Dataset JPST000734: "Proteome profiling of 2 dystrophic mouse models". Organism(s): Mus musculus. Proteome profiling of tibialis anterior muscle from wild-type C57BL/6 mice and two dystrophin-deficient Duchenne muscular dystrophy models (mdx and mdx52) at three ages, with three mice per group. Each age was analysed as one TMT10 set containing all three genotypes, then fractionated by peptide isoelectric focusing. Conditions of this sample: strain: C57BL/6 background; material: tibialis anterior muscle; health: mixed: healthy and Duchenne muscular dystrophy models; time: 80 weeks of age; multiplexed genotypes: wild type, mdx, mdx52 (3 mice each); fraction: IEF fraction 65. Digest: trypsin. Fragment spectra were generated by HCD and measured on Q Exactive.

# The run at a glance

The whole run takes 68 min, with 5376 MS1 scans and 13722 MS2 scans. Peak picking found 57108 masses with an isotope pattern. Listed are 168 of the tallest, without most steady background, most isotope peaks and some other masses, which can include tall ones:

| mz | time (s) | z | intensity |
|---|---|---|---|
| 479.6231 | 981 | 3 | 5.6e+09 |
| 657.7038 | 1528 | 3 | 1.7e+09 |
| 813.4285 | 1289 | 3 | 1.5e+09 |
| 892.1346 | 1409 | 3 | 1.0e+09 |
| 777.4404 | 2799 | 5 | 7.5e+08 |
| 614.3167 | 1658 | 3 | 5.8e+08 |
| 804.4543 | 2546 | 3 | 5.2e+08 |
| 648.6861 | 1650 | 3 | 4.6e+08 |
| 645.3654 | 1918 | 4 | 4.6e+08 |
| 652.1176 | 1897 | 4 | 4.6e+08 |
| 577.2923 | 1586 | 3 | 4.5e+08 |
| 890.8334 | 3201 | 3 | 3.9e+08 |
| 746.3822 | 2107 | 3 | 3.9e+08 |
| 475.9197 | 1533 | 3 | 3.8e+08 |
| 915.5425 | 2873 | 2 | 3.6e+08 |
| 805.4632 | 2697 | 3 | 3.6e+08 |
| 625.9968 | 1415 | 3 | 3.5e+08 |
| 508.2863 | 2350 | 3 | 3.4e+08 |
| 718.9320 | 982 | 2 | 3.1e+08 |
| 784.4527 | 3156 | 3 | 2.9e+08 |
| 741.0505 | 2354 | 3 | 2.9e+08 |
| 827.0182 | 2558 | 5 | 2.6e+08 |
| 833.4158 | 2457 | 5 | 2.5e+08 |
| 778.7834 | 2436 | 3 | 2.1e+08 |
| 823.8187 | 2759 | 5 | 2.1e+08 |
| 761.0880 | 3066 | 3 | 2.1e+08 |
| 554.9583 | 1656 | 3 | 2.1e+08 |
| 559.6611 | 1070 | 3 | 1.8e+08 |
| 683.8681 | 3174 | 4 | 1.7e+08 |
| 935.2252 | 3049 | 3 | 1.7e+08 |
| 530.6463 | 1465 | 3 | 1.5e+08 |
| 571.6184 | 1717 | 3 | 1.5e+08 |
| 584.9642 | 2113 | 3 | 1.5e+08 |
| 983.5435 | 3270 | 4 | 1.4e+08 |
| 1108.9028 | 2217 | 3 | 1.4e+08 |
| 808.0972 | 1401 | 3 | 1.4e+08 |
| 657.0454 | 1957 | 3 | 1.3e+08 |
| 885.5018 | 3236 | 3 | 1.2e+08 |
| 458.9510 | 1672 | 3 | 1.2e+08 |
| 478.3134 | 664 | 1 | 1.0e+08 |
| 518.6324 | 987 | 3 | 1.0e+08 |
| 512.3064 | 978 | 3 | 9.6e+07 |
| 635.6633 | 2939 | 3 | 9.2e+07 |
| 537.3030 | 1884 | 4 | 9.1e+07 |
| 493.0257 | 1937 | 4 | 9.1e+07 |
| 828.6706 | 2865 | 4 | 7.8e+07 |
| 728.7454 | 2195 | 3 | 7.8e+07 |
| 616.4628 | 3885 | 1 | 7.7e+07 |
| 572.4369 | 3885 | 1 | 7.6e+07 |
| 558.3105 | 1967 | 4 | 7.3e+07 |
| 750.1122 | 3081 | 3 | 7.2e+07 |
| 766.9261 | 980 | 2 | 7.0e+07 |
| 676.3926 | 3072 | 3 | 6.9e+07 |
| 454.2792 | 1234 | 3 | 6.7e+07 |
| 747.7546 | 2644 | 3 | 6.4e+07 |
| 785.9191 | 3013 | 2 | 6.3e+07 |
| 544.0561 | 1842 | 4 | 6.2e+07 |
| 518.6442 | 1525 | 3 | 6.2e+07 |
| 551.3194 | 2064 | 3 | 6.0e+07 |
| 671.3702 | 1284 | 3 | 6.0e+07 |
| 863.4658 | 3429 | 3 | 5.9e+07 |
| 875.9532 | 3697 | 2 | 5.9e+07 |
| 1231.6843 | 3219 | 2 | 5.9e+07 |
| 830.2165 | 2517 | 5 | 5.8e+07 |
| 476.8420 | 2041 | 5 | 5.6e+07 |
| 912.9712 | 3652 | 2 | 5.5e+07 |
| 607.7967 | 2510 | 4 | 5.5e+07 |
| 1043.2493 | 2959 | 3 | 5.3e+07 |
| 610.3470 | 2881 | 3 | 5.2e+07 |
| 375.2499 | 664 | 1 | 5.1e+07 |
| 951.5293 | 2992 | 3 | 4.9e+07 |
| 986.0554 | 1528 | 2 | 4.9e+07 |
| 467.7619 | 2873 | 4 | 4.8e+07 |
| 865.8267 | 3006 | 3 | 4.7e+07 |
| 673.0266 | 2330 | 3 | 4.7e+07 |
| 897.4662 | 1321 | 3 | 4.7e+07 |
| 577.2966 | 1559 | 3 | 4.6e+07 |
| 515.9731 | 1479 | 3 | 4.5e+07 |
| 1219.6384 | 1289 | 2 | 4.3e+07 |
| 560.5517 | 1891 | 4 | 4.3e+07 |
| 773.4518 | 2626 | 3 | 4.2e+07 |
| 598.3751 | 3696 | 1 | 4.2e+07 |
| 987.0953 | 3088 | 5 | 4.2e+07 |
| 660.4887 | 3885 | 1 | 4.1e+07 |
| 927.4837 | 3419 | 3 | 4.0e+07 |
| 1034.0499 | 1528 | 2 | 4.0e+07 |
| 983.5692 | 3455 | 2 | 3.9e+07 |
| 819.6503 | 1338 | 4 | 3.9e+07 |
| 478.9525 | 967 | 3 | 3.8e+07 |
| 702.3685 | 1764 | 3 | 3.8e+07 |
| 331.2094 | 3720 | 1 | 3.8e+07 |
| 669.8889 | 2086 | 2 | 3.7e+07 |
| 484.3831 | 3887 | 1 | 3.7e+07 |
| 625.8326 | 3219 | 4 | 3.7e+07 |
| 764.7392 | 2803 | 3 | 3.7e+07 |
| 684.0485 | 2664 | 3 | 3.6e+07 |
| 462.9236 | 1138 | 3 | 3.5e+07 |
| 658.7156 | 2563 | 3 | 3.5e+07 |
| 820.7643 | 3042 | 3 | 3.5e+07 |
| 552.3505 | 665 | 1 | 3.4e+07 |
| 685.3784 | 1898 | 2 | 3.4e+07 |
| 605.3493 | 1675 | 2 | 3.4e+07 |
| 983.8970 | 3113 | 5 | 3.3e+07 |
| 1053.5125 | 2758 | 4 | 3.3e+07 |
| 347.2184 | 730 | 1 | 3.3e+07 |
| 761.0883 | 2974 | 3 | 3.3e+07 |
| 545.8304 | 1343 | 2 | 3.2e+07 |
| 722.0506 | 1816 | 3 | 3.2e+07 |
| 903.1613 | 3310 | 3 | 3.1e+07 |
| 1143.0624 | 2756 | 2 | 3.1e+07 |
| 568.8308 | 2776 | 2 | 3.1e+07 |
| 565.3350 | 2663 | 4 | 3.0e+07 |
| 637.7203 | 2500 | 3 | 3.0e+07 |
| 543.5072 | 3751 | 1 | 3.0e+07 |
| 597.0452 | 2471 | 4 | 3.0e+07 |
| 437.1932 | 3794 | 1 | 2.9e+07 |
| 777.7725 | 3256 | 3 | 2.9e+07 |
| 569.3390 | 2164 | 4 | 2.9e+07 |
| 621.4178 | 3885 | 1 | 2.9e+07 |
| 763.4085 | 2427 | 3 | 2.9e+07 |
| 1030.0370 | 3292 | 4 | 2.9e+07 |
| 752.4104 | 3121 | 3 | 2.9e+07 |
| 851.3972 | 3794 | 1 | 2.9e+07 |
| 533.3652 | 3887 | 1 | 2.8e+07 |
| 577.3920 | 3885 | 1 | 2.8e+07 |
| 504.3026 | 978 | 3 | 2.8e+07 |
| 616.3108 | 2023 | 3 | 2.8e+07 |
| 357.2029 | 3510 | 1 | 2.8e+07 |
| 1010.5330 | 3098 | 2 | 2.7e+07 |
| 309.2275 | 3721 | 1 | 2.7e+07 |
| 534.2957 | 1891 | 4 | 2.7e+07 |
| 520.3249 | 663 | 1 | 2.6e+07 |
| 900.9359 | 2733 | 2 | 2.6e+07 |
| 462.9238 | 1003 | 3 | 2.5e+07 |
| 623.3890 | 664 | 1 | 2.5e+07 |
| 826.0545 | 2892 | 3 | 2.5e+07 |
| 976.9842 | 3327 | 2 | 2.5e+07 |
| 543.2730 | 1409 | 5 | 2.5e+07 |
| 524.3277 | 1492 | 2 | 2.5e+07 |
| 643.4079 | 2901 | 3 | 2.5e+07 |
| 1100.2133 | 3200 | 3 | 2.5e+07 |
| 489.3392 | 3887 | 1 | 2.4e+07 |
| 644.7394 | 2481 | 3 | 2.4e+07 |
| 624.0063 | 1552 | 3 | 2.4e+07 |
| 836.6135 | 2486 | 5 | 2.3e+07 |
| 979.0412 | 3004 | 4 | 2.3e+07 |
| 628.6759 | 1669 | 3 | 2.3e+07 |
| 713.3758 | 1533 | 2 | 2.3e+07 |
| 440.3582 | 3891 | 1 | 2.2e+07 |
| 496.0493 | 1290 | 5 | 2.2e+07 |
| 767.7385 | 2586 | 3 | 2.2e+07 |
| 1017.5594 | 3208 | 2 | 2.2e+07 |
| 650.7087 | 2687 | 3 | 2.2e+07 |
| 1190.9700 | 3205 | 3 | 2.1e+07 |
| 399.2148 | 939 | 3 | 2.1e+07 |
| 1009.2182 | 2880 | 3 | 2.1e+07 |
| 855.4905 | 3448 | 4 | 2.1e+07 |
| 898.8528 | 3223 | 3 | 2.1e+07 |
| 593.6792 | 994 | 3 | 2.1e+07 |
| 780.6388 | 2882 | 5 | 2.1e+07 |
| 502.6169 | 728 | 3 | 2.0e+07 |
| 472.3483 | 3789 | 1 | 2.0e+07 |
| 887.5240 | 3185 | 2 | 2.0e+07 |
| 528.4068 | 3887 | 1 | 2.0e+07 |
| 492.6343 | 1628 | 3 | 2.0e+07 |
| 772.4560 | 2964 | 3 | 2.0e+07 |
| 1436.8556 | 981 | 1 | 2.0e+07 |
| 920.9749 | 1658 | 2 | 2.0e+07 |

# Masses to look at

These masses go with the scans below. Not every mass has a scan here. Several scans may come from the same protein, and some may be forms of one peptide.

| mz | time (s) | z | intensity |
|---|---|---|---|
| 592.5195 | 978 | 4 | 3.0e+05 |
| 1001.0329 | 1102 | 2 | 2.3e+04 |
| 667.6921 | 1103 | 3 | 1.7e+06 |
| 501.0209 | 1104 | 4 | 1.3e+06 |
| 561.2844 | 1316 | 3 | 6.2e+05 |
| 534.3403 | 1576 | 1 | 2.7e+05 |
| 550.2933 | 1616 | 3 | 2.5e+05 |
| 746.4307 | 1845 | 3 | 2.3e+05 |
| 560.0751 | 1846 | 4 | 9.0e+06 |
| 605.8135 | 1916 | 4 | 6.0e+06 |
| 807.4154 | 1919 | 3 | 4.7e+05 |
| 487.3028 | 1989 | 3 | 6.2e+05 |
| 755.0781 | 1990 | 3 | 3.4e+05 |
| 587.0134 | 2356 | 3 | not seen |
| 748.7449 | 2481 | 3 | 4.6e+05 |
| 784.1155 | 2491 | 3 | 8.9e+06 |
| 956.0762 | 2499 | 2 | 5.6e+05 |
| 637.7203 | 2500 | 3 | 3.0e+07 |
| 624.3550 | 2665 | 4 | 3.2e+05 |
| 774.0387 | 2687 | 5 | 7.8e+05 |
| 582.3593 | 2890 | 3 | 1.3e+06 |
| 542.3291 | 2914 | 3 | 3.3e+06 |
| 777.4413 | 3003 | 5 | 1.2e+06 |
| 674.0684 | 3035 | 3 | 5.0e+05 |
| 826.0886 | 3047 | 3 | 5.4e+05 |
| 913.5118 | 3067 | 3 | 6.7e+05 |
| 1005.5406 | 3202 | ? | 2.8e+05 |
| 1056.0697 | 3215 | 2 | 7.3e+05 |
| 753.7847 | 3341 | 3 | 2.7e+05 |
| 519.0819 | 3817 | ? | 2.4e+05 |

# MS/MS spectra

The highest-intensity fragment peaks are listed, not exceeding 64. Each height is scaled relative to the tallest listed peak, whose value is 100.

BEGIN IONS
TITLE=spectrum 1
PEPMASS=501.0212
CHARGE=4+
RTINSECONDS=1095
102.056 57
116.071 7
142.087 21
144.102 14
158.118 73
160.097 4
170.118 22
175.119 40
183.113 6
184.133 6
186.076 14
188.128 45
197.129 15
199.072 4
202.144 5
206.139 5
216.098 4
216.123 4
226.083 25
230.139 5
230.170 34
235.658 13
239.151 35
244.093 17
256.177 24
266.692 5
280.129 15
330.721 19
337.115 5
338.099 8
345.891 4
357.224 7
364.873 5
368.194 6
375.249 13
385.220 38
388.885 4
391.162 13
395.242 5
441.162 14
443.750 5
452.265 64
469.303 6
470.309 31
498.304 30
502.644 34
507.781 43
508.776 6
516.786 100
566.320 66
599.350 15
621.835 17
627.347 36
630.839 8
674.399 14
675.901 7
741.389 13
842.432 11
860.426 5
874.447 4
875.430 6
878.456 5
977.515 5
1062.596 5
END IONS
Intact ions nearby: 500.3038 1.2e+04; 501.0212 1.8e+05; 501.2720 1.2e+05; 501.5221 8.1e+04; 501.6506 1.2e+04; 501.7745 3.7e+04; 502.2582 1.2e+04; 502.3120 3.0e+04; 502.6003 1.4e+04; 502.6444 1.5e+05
Possible identities:
- VRELENEVENEQK[+229.1629]R - near certain
Protein: Myosin-4 (Myh4, Q5SX39)
Ion assignments:
immonium E 102.056
y1 175.119
internal-EN-28 216.098
internal-EN-18 226.083
whole tag 230.170
b2-17 239.151
internal-EN 244.093
b2 256.177
y2(2+) 266.692
y3(2+) 330.721
a3 357.224
b3-17 368.194
b3 385.220
y4(2+) 395.242
y5-17(2+) 443.750
y5(2+) 452.265
a4 470.309
b4 498.304
y6-18(2+) 507.781
y6(2+) 516.786
y7(2+) 566.320
a5 599.350
y8-18(2+) 621.835
b5 627.347
y8(2+) 630.839
b6 741.389

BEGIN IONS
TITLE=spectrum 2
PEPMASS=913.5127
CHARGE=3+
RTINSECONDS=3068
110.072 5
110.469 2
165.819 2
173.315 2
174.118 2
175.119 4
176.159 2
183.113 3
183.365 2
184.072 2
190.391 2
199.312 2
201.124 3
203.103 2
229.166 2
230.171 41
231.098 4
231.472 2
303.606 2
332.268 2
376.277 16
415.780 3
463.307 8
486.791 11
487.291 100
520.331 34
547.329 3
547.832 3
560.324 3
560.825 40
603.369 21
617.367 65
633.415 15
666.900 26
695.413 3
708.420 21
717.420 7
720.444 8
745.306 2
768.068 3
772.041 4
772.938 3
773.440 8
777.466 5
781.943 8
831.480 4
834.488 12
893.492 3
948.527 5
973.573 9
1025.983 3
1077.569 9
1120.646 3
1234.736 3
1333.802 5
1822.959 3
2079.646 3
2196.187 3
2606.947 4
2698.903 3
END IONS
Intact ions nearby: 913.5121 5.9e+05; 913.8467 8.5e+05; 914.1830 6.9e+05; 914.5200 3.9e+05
Possible identities:
- [+229.1629]-E[+14.0157]K[+229.1629]GADFLVTEVENGGSLGSK[+229.1629] - likely
- [+229.1629]-EK[+229.1629]GAD[+14.0157]FLVTEVENGGSLGSK[+229.1629] - long shot
Protein: Pyruvate kinase PKM (Pkm, P52480)
Ion assignments for the leading candidate:
internal-VT-18 183.113
internal-VT 201.124
internal-TE-28 203.103
whole tag 230.171
internal-TE 231.098
y1 376.277
y2 463.307
b5(2+) 487.291
y3 520.331
b6(2+) 560.825
b7(2+) 617.367
y4 633.415
b8(2+) 666.900
b9-18(2+) 708.420
b9(2+) 717.420
y5 720.444
b10-18(2+) 772.938
b10-17(2+) 773.440
y6 777.466
b10(2+) 781.943
b11(2+) 831.480
y7 834.488
y8 948.527
b5 973.573
y9 1077.569
b6 1120.646

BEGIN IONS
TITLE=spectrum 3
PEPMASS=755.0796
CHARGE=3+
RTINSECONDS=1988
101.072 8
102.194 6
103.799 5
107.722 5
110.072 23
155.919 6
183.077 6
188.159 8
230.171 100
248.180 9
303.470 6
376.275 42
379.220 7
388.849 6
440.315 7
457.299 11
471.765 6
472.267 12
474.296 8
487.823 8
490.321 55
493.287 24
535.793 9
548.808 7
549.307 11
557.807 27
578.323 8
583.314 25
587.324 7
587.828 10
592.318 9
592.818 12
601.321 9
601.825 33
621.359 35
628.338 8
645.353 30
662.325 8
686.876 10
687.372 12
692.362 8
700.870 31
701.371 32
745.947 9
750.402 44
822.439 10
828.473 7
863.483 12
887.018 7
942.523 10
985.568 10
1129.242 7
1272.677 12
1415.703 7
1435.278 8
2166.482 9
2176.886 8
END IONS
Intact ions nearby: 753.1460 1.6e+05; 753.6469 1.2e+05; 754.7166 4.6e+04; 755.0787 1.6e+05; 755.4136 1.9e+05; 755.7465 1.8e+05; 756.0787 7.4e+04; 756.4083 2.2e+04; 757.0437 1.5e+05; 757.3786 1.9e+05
Possible identities:
- [+229.1629]-RLEEAGGATSAQIEMNK[+229.1629] - near certain
Protein: Myosin-4 (Myh4, Q5SX39) (or a close relative)
Ion assignments:
immonium Q 101.072
whole tag 230.171
y1 376.275
b4(2+) 379.220
b7(2+) 471.765
y2 490.321
b9-18(2+) 548.808
b9(2+) 557.807
b10-18(2+) 592.318
b10-17(2+) 592.818
b10(2+) 601.321
y3 621.359
b12-17(2+) 692.362
b12(2+) 700.870
b12(2+) 13C 701.371
y4 750.402
b5 828.473
y5 863.483
b7 942.523
b11 1272.677

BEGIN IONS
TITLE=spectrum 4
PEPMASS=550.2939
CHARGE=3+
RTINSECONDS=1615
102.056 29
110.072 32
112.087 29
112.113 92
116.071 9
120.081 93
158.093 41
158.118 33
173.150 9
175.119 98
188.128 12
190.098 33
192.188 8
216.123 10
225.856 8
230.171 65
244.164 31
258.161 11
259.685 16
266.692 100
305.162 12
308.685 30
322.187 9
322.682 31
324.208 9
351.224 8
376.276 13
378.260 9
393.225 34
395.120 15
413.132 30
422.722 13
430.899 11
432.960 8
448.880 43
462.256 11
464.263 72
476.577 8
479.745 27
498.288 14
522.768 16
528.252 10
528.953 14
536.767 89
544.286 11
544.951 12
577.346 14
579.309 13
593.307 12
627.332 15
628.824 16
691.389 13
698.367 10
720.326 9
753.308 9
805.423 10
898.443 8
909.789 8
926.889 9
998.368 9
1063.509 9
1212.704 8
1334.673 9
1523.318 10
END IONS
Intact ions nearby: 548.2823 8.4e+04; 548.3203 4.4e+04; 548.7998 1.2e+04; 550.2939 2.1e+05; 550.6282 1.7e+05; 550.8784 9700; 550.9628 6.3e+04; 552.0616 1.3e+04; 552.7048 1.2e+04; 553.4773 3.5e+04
Possible identities:
- [+229.1629]-REEAENNLAAFR - near certain
Protein: Desmin (Des, P31001)
Ion assignments:
immonium E 102.056
immonium R-17 112.087
immonium F 120.081
y1-17 158.093
y1 175.119
whole tag 230.171
b2(2+) 258.161
y2-17 305.162
y2 322.187
b3(2+) 322.682
y3 393.225
b5(2+) 422.722
y4 464.263
b6(2+) 479.745
b2-17 498.288
b7-17(2+) 528.252
b7(2+) 536.767
precursor-18(3+) 544.286
y5 577.346
b8(2+) 593.307
b3-17 627.332
b9(2+) 628.824
y6 691.389
b4-17 698.367

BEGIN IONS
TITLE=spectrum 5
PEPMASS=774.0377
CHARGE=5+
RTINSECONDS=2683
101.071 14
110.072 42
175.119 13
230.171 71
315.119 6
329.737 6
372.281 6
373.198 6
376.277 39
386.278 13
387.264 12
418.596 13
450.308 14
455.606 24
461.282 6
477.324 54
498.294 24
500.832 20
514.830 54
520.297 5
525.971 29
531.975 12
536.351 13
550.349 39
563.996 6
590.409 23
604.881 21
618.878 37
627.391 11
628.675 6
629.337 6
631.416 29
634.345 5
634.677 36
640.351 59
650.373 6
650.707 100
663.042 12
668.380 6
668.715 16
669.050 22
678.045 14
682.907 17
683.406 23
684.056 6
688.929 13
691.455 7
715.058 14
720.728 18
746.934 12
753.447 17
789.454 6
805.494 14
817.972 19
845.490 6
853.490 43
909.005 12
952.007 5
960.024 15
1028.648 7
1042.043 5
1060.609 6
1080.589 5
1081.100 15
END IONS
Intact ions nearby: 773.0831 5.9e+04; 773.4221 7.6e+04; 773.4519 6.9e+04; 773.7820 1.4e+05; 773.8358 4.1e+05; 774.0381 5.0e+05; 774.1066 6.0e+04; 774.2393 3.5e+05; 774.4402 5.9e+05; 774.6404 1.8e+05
Possible identities:
- [+229.1629]-K[+229.1629]ALQEAHQQTLDDLQ[-17.0265]AEEDK[+229.1629]VNTLTK[+229.1629] - likely
- [+229.1629]-K[+229.1629]ALQEAHQQ[-17.0265]TLDDLQAEEDK[+229.1629]VNTLTK[+229.1629] - long shot
Protein: Myosin-4 (Myh4, Q5SX39) (or a close relative), if the peptide is right
Ion assignments for the leading candidate:
immonium Q 101.071
immonium H 110.072
whole tag 230.171
b2(2+) 329.737
y1 376.277
b3(2+) 386.278
b4(2+) 450.308
b8(3+) 455.606
y2 477.324
b9(3+) 498.294
b5(2+) 514.830
b10(3+) 531.975
b6(2+) 550.349
y3 590.409
b7(2+) 618.878
y7(2+) 631.416
b8(2+) 682.907
b8(2+) 13C 683.406
b14(3+) 684.056
y8(2+) 688.929
y4 691.455
y15(3+) 720.728
b9(2+) 746.934
y9(2+) 753.447
y5 805.494
y10(2+) 817.972
b11-17(2+) 845.490
y11(2+) 853.490
y12(2+) 909.005
b13-18(2+) 960.024
b5 1028.648

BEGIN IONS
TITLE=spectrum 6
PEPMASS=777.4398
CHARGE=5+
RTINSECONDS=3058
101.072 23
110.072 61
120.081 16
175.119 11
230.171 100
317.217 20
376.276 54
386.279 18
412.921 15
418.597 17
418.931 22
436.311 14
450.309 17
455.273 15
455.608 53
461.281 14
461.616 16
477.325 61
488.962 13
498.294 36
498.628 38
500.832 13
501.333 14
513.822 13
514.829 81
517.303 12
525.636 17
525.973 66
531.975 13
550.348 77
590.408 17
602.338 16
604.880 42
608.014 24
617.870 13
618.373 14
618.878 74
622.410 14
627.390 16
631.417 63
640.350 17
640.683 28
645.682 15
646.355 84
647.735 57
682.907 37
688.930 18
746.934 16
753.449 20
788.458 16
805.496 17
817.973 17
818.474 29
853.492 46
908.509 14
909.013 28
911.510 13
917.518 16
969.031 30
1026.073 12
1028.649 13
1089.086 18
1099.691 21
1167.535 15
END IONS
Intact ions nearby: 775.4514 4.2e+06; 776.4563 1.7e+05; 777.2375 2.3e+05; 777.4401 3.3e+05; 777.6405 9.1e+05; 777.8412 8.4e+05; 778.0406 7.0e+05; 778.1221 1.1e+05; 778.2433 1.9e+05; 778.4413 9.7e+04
Possible identities:
- [+229.1629]-K[+229.1629]ALQEAHQQTLDDLQAEEDK[+229.1629]VNTLTK[+229.1629] - near certain
Protein: Myosin-4 (Myh4, Q5SX39) (or a close relative)
Ion assignments:
immonium Q 101.072
immonium H 110.072
whole tag 230.171
y1 376.276
b3(2+) 386.279
b7(3+) 412.921
b4(2+) 450.309
b8(3+) 455.608
y2 477.325
b9(3+) 498.294
b9(3+) 13C 498.628
b5(2+) 514.829
b10(3+) 531.975
b6(2+) 550.348
y3 590.408
internal-EDK[+229.1629] 602.338
b12(3+) 608.014
b7(2+) 618.878
y7-18(2+) 622.410
y7(2+) 631.417
b13(3+) 646.355
b8(2+) 682.907
y8(2+) 688.930
b9(2+) 746.934
y9(2+) 753.449
y5 805.496
y10(2+) 817.973
y10(2+) 13C 818.474
y11(2+) 853.492
y12-18(2+) 908.509
y12-17(2+) 909.013
b12(2+) 911.510
y12(2+) 917.518
b13(2+) 969.031
b5 1028.649
y15(2+) 1089.086
b6 1099.691

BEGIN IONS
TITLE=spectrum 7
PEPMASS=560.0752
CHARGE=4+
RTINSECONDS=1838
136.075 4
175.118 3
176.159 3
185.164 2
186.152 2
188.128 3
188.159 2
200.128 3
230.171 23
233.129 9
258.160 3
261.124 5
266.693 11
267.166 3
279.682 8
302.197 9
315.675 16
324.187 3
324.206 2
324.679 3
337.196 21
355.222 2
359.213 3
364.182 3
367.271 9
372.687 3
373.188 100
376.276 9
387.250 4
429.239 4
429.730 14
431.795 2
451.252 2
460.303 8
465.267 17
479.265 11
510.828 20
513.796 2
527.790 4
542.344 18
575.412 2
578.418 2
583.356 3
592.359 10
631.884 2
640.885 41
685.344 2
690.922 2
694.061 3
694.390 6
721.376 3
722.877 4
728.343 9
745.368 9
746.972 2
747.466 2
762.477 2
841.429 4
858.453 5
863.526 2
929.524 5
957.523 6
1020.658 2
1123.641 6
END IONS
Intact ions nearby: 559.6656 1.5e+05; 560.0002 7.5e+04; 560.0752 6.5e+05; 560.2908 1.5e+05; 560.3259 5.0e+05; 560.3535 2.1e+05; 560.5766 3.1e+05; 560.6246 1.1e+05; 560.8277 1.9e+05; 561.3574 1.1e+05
Possible identities:
- [+229.1629]-ERDDLVPYTGEK[+229.1629]K[+229.1629] - near certain
Protein: Tropomodulin-4 (Tmod4, Q9JLH8)
Ion assignments:
immonium Y 136.075
whole tag 230.171
internal-PY-28 233.129
b2(2+) 258.160
internal-PY 261.124
b3(2+) 315.675
b1 359.213
b4-18(2+) 364.182
y2(2+) 367.271
b4(2+) 373.188
y1 376.276
b5(2+) 429.730
y3(2+) 431.795
y4(2+) 460.303
b6(2+) 479.265
y5(2+) 510.828
b7(2+) 527.790
y6-18(2+) 583.356
y6(2+) 592.359
y7-18(2+) 631.884
y7(2+) 640.885
b4-17 728.343
b4 745.368
b5-17 841.429
b5 858.453
a6 929.524
b6 957.523

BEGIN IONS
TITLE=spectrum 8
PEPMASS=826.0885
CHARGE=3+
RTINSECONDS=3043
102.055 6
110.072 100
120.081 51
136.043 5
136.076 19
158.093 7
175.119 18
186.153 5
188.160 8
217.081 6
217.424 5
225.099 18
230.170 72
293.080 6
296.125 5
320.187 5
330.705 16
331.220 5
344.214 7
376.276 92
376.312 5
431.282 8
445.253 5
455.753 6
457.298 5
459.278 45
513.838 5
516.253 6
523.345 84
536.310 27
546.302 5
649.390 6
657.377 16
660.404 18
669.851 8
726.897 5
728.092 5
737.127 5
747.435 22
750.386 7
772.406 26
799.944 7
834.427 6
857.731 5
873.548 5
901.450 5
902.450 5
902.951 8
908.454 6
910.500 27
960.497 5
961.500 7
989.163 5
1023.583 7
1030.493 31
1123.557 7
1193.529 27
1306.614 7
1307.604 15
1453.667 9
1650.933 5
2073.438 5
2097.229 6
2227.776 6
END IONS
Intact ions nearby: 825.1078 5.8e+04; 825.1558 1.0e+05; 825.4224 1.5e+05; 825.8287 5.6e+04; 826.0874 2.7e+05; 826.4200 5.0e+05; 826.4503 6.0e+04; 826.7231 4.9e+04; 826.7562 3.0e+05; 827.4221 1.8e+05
Possible identities:
- [+229.1629]-TQPTDEEM[+31.9898]LFIYSHFK[+229.1629] - very likely
Protein: Acyl-CoA-binding protein (Dbi, P31786)
Ion assignments:
immonium E 102.055
immonium H 110.072
immonium F 120.081
immonium Y 136.076
internal-TD 217.081
internal-SH 225.099
whole tag 230.170
internal-EM[+31.9898] 293.080
y3(2+) 330.705
b1 331.220
y1 376.276
a2 431.282
y5(2+) 455.753
b2 459.278
y2 523.345
b4 657.377
y3 660.404
y4 747.435
b5 772.406
b6 901.450
b6 13C 902.450
y5 910.500
y6 1023.583
b7 1030.493
b8 1193.529
b9 1306.614
b10 1453.667

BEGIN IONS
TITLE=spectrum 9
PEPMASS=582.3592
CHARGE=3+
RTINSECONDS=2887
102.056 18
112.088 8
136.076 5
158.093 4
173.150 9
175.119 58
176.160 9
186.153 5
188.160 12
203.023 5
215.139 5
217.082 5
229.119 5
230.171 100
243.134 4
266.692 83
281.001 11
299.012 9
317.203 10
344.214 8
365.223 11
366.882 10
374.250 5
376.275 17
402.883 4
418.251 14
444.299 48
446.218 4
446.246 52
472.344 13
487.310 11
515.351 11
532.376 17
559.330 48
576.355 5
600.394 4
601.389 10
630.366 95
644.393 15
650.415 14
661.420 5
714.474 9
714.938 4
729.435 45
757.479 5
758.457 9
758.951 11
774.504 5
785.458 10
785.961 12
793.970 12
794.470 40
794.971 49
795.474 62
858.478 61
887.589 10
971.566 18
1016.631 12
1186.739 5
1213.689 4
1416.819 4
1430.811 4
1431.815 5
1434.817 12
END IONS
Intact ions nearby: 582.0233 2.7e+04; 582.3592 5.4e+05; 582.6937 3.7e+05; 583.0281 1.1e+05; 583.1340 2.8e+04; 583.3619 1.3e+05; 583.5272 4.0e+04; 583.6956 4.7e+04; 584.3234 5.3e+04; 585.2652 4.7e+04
Possible identities:
- [+229.1629]-VSLAEEIEK[+229.1629]LR - near certain
Protein: Liprin-alpha-2 (Ppfia2, Q8BSS9)
Ion assignments:
immonium E 102.056
immonium R-17 112.088
y1-17 158.093
y1 175.119
whole tag 230.171
y5(2+) 444.299
precursor-18(3+) 576.355
b4 600.394
b5 729.435
y4-17 757.479
y4 774.504
b6 858.478
y5 887.589
b7 971.566
y6 1016.631
y10 1416.819

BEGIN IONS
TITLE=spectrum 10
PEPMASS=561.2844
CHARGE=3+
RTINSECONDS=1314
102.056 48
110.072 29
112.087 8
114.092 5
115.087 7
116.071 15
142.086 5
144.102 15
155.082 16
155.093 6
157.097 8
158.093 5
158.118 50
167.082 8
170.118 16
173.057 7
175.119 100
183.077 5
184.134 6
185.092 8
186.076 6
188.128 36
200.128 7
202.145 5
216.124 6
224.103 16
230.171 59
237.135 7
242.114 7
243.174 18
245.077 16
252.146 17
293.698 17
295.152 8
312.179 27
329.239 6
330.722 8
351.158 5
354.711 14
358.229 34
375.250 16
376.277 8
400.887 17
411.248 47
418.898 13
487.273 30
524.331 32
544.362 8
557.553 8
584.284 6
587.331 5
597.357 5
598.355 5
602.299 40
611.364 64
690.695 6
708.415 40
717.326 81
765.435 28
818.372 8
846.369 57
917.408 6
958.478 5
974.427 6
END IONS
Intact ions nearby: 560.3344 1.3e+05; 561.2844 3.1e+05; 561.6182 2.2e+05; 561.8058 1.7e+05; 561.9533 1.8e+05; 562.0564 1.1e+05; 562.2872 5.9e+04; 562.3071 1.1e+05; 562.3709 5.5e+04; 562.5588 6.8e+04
Possible identities:
- [+229.1629]-QEDDEAGPSIVHR - likely
Ion assignments:
immonium E 102.056
immonium H 110.072
immonium R-17 112.087
internal-GP 155.082
internal-PS-28 157.097
y1-17 158.093
internal-PS-18 167.082
y1 175.119
internal-PS 185.092
internal-GPS-18 224.103
whole tag 230.171
internal-VH 237.135
internal-GPS 242.114
internal-ED 245.077
y2-17 295.152
y2 312.179
y6(2+) 354.711
b1 358.229
y3 411.248
b2 487.273
y4 524.331
b3-18 584.284
b3 602.299
y5 611.364
y6 708.415
b4 717.326
y7 765.435
a5 818.372
b5 846.369
b6 917.408
b7 974.427

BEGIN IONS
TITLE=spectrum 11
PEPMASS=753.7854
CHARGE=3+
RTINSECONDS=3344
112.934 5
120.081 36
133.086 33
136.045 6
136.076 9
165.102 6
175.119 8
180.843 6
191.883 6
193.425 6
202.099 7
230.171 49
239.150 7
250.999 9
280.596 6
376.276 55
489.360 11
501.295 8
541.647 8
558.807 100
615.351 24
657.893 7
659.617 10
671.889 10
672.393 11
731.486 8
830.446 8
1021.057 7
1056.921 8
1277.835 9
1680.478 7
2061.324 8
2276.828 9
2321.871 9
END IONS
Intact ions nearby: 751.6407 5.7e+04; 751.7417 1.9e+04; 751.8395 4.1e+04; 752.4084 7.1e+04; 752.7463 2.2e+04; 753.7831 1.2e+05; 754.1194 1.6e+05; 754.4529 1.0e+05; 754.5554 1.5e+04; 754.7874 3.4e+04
Possible identities:
- [+229.1629]-NNGK[+229.1629]EDLIWEILK[+229.1629] - near certain
Protein: Serotransferrin (Tf, Q921I1)
Ion assignments:
whole tag 230.171
y1 376.276
y2 489.360
b5(2+) 501.295
b6(2+) 558.807
b7(2+) 615.351
b8(2+) 671.889
b8(2+) 13C 672.393
y4 731.486

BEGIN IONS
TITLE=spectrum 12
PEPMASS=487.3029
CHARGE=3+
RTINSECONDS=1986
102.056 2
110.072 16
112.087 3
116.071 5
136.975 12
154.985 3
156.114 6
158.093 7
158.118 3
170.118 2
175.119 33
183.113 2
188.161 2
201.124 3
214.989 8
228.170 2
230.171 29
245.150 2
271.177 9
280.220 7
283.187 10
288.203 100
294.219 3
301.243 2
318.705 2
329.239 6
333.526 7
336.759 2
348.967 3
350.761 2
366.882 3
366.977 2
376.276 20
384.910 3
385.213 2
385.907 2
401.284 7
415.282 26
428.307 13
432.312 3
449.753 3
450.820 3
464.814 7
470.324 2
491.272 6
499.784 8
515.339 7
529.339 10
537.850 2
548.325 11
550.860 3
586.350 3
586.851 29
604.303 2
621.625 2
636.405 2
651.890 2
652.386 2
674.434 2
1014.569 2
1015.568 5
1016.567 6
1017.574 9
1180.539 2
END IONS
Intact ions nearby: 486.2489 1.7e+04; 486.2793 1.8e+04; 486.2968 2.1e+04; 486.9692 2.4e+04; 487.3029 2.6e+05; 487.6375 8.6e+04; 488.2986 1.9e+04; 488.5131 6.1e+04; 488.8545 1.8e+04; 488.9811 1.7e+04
Possible identities:
- [+229.1629]-K[+229.1629]IEVEDLR - near certain
Protein: Protein phosphatase 1J (Ppm1j, Q149T7)
Ion assignments:
immonium E 102.056
immonium R-17 112.087
y1-17 158.093
y1 175.119
whole tag 230.171
y2-17 271.177
y2 288.203
b1(2+) 294.219
b2(2+) 350.761
b3(2+) 415.282
b4(2+) 464.814
b5(2+) 529.339
b6(2+) 586.851

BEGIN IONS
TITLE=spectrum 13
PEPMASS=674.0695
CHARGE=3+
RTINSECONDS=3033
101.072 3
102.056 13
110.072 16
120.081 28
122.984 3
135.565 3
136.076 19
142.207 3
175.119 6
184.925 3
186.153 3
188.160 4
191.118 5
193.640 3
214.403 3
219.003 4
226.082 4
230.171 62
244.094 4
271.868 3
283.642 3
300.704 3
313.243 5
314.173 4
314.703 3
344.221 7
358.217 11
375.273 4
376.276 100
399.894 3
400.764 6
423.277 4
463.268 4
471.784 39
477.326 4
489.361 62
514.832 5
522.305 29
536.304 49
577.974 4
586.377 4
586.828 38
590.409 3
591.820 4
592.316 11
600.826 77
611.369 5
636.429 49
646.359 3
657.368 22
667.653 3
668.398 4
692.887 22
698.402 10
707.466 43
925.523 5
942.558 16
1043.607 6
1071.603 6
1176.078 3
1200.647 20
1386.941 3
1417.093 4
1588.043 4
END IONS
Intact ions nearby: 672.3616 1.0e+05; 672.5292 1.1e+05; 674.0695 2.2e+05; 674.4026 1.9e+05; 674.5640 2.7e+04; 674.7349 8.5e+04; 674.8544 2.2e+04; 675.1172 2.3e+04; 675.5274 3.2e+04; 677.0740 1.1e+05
Possible identities:
- [+229.1629]-RIESLNEEIAFLK[+229.1629] - near certain
Protein: Desmin (Des, P31001)
Ion assignments:
immonium E 102.056
immonium F 120.081
b1(2+) 193.640
internal-NE-18 226.082
whole tag 230.171
internal-NE 244.094
internal-EIA 314.173
b3(2+) 314.703
b4(2+) 358.217
y1 376.276
b6-17(2+) 463.268
b6(2+) 471.784
y2 489.361
b7(2+) 536.304
b8-18(2+) 591.820
b8-17(2+) 592.316
b8(2+) 600.826
b3-17 611.369
y3 636.429
b9(2+) 657.368
precursor-17(3+) 668.398
b10(2+) 692.887
b4-17 698.402
y4 707.466
b6 942.558
a7 1043.607
b7 1071.603
b8 1200.647

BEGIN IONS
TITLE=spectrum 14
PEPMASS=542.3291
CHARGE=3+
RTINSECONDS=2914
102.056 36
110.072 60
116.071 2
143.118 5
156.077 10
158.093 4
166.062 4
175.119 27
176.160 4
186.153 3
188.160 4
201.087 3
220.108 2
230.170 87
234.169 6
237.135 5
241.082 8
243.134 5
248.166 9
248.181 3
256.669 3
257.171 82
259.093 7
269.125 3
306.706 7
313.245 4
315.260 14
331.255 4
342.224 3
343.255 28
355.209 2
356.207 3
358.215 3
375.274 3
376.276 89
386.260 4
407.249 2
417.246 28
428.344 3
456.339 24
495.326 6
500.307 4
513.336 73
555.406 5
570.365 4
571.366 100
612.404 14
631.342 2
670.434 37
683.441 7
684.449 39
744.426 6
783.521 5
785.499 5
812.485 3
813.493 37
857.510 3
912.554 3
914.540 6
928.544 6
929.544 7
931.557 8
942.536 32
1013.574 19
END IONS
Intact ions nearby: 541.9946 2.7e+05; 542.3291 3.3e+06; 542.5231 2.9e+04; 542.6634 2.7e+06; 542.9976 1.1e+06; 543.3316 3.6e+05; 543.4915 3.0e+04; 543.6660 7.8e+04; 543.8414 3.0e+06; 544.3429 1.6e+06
Possible identities:
- [+229.1629]-ILLDEEGIHK[+229.1629] - likely
Ion assignments:
immonium E 102.056
immonium H 110.072
whole tag 230.170
internal-EE-18 241.082
y2(2+) 257.171
internal-EE 259.093
a1 315.260
y4(2+) 342.224
b1 343.255
y1 376.276
a2 428.344
b2 456.339
y2-18 495.326
y2 513.336
y4 683.441
b4 684.449
a5 785.499
y5 812.485
b5 813.493
a6 914.540
b6 942.536

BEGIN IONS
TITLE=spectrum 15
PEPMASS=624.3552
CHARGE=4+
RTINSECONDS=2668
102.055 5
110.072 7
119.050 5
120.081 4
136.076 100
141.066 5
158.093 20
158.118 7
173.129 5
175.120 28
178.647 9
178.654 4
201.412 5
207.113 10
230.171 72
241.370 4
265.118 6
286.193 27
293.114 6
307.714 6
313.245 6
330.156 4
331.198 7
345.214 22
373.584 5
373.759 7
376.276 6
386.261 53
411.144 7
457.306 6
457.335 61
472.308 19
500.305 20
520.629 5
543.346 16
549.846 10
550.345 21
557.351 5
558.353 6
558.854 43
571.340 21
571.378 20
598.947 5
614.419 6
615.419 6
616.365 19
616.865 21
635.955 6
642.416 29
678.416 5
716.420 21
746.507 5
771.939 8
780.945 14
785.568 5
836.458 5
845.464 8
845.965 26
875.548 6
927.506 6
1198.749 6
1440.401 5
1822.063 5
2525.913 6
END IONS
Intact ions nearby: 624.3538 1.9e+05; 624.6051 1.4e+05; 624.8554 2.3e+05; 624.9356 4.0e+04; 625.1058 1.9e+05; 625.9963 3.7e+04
Possible identities:
- VK[+229.1629]NAYEESLDQLETLK[+229.1629]R - near certain
Protein: Myosin-4 (Myh4, Q5SX39)
Ion assignments:
immonium E 102.055
immonium Y 136.076
y1-17 158.093
y1 175.120
whole tag 230.171
internal-YE-28 265.118
b3(2+) 286.193
internal-YE 293.114
y4(2+) 373.759
b2 457.335
internal-K[+229.1629]N 472.308
internal-K[+229.1629]NA 543.346
y7-18(2+) 549.846
y7(2+) 558.854
b3 571.378
a4 614.419
y8(2+) 616.365
y8(2+) 13C 616.865
b4 642.416
y10(2+) 716.420
y4 746.507
y11-18(2+) 771.939
y11(2+) 780.945
y12-18(2+) 836.458
y12(2+) 845.464
y5 875.548

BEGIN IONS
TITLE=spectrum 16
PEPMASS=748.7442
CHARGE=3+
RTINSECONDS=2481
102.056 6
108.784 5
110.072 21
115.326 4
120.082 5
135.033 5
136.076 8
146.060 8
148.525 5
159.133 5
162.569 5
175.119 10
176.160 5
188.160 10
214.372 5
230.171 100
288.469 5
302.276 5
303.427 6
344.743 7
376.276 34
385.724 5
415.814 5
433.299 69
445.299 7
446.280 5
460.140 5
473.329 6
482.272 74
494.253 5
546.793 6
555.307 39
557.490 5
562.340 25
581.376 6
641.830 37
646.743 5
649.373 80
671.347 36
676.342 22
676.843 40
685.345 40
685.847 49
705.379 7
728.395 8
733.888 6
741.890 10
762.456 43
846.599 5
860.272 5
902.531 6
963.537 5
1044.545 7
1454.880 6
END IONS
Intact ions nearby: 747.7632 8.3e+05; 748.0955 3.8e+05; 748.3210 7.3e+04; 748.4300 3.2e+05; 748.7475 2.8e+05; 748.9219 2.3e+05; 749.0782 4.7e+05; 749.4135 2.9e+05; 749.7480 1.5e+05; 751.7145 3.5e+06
Possible identities:
- [+229.1629]-TK[+229.1629]C[+57.0215]DEW[+3.9949]SIISEGK[+229.1629] - very likely
Protein: Serotransferrin (Tf, Q921I1)
Ion assignments:
immonium E 102.056
whole tag 230.171
b2(2+) 344.743
y1 376.276
y2 433.299
b4(2+) 482.272
b5(2+) 546.793
y3 562.340
b6(2+) 641.830
y4 649.373
b7-18(2+) 676.342
b7(2+) 685.345
b7(2+) 13C 685.847
b8(2+) 741.890
y5 762.456
b4 963.537

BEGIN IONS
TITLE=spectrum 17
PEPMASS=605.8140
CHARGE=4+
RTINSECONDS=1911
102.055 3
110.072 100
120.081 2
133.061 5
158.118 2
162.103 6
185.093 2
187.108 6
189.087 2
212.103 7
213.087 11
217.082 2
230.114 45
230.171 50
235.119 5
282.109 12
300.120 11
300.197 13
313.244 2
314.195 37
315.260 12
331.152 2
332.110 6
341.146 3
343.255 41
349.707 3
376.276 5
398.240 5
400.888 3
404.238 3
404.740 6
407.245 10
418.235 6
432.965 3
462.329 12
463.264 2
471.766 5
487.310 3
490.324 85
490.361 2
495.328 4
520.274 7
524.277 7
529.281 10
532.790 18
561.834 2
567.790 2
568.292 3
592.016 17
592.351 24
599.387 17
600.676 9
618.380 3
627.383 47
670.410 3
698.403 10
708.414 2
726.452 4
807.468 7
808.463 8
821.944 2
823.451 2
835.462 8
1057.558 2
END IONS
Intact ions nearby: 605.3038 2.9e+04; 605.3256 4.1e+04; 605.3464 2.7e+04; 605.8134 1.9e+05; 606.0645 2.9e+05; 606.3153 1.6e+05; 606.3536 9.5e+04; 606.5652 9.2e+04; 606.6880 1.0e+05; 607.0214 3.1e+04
Possible identities:
- [+229.1629]-LFHVSEDPSDPNEK[+229.1629]HPN - near certain
Protein: Glycogen debranching enzyme (Agl, F8VPN4)
Ion assignments:
immonium E 102.055
immonium H 110.072
immonium F 120.081
y1 133.061
internal-PS 185.093
internal-VS 187.108
internal-SE-28 189.087
y2-18 212.103
y2-17 213.087
internal-SE 217.082
y2 230.114
whole tag 230.171
internal-HP 235.119
internal-DPS-18 282.109
internal-DPS 300.120
b3(2+) 314.195
a1 315.260
internal-SED 332.110
internal-PNE 341.146
b1 343.255
b5-18(2+) 398.240
b5(2+) 407.245
y5-18(2+) 418.235
a2 462.329
b6(2+) 471.766
internal-EK[+229.1629] 487.310
b2 490.324
internal-K[+229.1629]H 495.328
b7-18(2+) 520.274
y7-17(2+) 524.277
b7(2+) 529.281
y7(2+) 532.790
a3 599.387
b3 627.383
internal-PNEK[+229.1629] 698.403
b4 726.452
y5-18 835.462
b7 1057.558

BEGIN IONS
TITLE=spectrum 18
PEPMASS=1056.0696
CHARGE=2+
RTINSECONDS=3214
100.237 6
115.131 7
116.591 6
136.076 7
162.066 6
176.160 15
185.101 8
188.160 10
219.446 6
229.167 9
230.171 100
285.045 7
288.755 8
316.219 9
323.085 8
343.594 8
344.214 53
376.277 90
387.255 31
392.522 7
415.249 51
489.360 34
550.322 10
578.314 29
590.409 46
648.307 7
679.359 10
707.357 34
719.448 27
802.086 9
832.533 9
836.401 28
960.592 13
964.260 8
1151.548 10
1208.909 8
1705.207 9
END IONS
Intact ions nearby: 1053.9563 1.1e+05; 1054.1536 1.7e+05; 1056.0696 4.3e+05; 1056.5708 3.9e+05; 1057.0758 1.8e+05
Possible identities:
- [+229.1629]-NAYEESLDQLETLK[+229.1629] - near certain
Protein: Myosin-4 (Myh4, Q5SX39) (or a close relative)
Ion assignments:
immonium Y 136.076
whole tag 230.171
a1 316.219
b1 344.214
y1 376.277
a2 387.255
b2 415.249
y2 489.360
a3 550.322
b3 578.314
y3 590.409
a4 679.359
b4 707.357
y4 719.448
y5 832.533
b5 836.401
y6 960.592
b8 1151.548

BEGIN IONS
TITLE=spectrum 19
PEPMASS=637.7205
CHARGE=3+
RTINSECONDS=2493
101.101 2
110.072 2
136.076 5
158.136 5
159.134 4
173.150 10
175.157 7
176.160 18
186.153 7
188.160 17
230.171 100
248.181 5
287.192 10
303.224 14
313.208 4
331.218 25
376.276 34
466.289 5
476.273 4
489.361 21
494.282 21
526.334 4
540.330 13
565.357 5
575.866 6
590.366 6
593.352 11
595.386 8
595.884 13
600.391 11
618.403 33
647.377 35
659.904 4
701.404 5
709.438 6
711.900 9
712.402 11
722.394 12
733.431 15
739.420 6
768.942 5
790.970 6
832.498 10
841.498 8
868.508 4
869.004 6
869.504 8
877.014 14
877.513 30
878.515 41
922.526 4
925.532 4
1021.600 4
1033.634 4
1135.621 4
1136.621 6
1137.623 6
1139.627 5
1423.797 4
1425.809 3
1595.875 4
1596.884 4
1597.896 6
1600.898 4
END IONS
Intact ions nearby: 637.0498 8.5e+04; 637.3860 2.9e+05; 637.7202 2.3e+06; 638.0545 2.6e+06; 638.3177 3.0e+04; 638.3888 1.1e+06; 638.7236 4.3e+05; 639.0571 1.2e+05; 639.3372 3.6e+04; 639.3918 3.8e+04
Possible identities:
- [+229.1629]-TYVEK[+229.1629]VDELK[+229.1629] - near certain
Protein: Acyl-CoA-binding protein (Dbi, P31786)
Ion assignments:
immonium Y 136.076
whole tag 230.171
a1 303.224
b1 331.218
y1 376.276
a2 466.289
b2-18 476.273
y2 489.361
b2 494.282
b5(2+) 540.330
a3 565.357
b3 593.352
y6(2+) 595.386
y3-18 600.391
y3 618.403
b7(2+) 647.377
y7(2+) 659.904
internal-EK[+229.1629]VD 701.404
y8(2+) 709.438
b8(2+) 711.900
b8(2+) 13C 712.402
b4 722.394
y4 733.431
y9(2+) 790.970
y5 832.498

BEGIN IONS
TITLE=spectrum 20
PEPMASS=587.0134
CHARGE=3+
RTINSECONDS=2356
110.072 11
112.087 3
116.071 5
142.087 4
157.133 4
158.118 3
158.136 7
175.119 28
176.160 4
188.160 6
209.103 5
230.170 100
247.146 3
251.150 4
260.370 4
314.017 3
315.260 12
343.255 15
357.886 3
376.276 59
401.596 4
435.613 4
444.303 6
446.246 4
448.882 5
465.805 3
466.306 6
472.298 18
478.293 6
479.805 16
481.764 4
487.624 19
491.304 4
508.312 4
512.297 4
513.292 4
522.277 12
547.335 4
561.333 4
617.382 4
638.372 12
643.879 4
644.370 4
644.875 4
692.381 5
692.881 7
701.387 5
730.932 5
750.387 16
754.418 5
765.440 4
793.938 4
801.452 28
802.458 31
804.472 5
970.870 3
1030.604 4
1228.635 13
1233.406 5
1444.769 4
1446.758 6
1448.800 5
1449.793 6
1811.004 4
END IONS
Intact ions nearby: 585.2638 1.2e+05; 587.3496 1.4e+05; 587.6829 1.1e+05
Possible identities:
- [+229.1629]-LEK[+229.1629]EYFDK[+229.1629] - near certain
Protein: NPC intracellular cholesterol transporter 1 (Npc1, O35604)
Ion assignments:
whole tag 230.170
a1 315.260
b1 343.255
y1 376.276
a2 444.303
b2 472.298
b4(2+) 479.805
y2 491.304
b5(2+) 561.333
y3 638.372
y6(2+) 644.370
y6(2+) 13C 644.875
b7(2+) 692.381
b7(2+) 13C 692.881

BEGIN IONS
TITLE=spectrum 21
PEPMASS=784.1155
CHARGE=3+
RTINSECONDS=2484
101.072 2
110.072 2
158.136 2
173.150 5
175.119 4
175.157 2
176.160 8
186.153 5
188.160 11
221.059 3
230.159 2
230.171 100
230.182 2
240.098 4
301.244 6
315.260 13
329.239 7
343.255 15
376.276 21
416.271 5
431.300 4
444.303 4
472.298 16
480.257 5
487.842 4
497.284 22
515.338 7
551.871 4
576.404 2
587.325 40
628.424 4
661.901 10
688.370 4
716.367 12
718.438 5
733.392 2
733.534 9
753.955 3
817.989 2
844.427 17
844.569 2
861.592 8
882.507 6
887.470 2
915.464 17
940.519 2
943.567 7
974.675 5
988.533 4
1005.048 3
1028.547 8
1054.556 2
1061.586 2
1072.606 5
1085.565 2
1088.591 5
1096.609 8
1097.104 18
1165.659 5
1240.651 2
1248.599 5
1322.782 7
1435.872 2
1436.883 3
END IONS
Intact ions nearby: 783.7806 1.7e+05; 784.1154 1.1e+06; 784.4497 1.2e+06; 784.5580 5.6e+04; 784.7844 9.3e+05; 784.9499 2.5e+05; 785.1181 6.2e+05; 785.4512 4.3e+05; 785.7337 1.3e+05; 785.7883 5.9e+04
Possible identities:
- [+229.1629]-IEDEQALGM[+31.9898]QLQK[+229.1629]K[+229.1629] - very likely
Protein: Myosin-4 (Myh4, Q5SX39) (or a close relative)
Ion assignments:
immonium Q 101.072
internal-GM[+31.9898] 221.059
whole tag 230.171
a1 315.260
b1 343.255
y1 376.276
y3(2+) 431.300
a2 444.303
b2 472.298
y4(2+) 487.842
y5(2+) 551.871
b3 587.325
y7(2+) 661.901
a4 688.370
b4 716.367
y8(2+) 718.438
y2 733.534
y9(2+) 753.955
y10(2+) 817.989
b5 844.427
y3-17 844.569
y3 861.592
y11(2+) 882.507
a6 887.470
b6 915.464
y4 974.675
b7 1028.547
b8 1085.565
b9 1248.599
y7 1322.782
y8 1435.872
y8 13C 1436.883

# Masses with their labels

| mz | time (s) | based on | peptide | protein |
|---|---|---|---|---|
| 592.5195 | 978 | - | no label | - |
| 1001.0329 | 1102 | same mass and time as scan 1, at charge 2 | VRELENEVENEQK[+229.1629]R | Myh4 |
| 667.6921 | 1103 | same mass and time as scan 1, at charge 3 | VRELENEVENEQK[+229.1629]R | Myh4 |
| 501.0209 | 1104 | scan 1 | VRELENEVENEQK[+229.1629]R | Myh4 |
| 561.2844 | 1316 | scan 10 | [+229.1629]-QEDDEAGPSIVHR (uncertain) | - |
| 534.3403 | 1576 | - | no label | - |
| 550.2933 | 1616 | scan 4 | [+229.1629]-REEAENNLAAFR | Des |
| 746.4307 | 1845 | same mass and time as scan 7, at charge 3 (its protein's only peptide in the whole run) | [+229.1629]-ERDDLVPYTGEK[+229.1629]K[+229.1629] | Tmod4 (rests on one peptide) |
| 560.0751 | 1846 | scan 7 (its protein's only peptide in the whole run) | [+229.1629]-ERDDLVPYTGEK[+229.1629]K[+229.1629] | Tmod4 (rests on one peptide) |
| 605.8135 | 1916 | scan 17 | [+229.1629]-LFHVSEDPSDPNEK[+229.1629]HPN | Agl |
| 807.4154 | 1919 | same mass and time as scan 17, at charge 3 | [+229.1629]-LFHVSEDPSDPNEK[+229.1629]HPN | Agl |
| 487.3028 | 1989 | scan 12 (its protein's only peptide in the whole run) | [+229.1629]-K[+229.1629]IEVEDLR | Ppm1j (rests on one peptide) |
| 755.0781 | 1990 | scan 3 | [+229.1629]-RLEEAGGATSAQIEMNK[+229.1629] | Myh4 (or a close relative) |
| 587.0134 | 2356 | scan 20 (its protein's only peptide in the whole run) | [+229.1629]-LEK[+229.1629]EYFDK[+229.1629] | Npc1 (rests on one peptide) |
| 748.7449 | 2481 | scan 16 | [+229.1629]-TK[+229.1629]C[+57.0215]DEW[+3.9949]SIISEGK[+229.1629] | Tf |
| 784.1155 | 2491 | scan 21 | [+229.1629]-IEDEQALGM[+31.9898]QLQK[+229.1629]K[+229.1629] | Myh4 (or a close relative) |
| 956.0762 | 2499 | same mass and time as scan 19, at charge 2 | [+229.1629]-TYVEK[+229.1629]VDELK[+229.1629] | Dbi |
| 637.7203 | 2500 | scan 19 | [+229.1629]-TYVEK[+229.1629]VDELK[+229.1629] | Dbi |
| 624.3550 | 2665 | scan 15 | VK[+229.1629]NAYEESLDQLETLK[+229.1629]R | Myh4 |
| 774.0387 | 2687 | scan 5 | [+229.1629]-K[+229.1629]ALQEAHQQTLDDLQ[-17.0265]AEEDK[+229.1629]VNTLTK[+229.1629] (uncertain) | Myh4 (or a close relative), if the peptide is right |
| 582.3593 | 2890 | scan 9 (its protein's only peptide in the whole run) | [+229.1629]-VSLAEEIEK[+229.1629]LR | Ppfia2 (rests on one peptide) |
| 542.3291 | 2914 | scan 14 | [+229.1629]-ILLDEEGIHK[+229.1629] (uncertain) | - |
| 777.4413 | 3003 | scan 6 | [+229.1629]-K[+229.1629]ALQEAHQQTLDDLQAEEDK[+229.1629]VNTLTK[+229.1629] | Myh4 (or a close relative) |
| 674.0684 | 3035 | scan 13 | [+229.1629]-RIESLNEEIAFLK[+229.1629] | Des |
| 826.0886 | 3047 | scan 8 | [+229.1629]-TQPTDEEM[+31.9898]LFIYSHFK[+229.1629] | Dbi |
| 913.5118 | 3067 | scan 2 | [+229.1629]-E[+14.0157]K[+229.1629]GADFLVTEVENGGSLGSK[+229.1629] (site uncertain) | Pkm |
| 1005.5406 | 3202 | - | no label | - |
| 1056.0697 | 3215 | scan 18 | [+229.1629]-NAYEESLDQLETLK[+229.1629] | Myh4 (or a close relative) |
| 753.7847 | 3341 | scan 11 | [+229.1629]-NNGK[+229.1629]EDLIWEILK[+229.1629] | Tf |
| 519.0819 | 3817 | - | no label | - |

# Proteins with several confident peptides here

- Scans 1, 3, 6, 15, 18 and 21: 6 peptides of Myosin-4 (Myh4, Q5SX39). These scans cover residues 1001-1026, 1098-1111, 1153-1169, 1488-1504 and 1823-1836 of its 1939 residues. 4 of the peptides could also come from a close relative. Scan 5 may belong here too.
- Scans 4 and 13: 2 peptides of Desmin (Des, P31001). These scans cover residues 200-211 and 227-239 of its 469 residues.
- Scans 8 and 19: 2 peptides of Acyl-CoA-binding protein (Dbi, P31786). These scans cover residues 18-33 and 73-82 of its 87 residues.
- Scans 11 and 16: 2 peptides of Serotransferrin (Tf, Q921I1). These scans cover residues 275-287 and 371-383 of its 697 residues.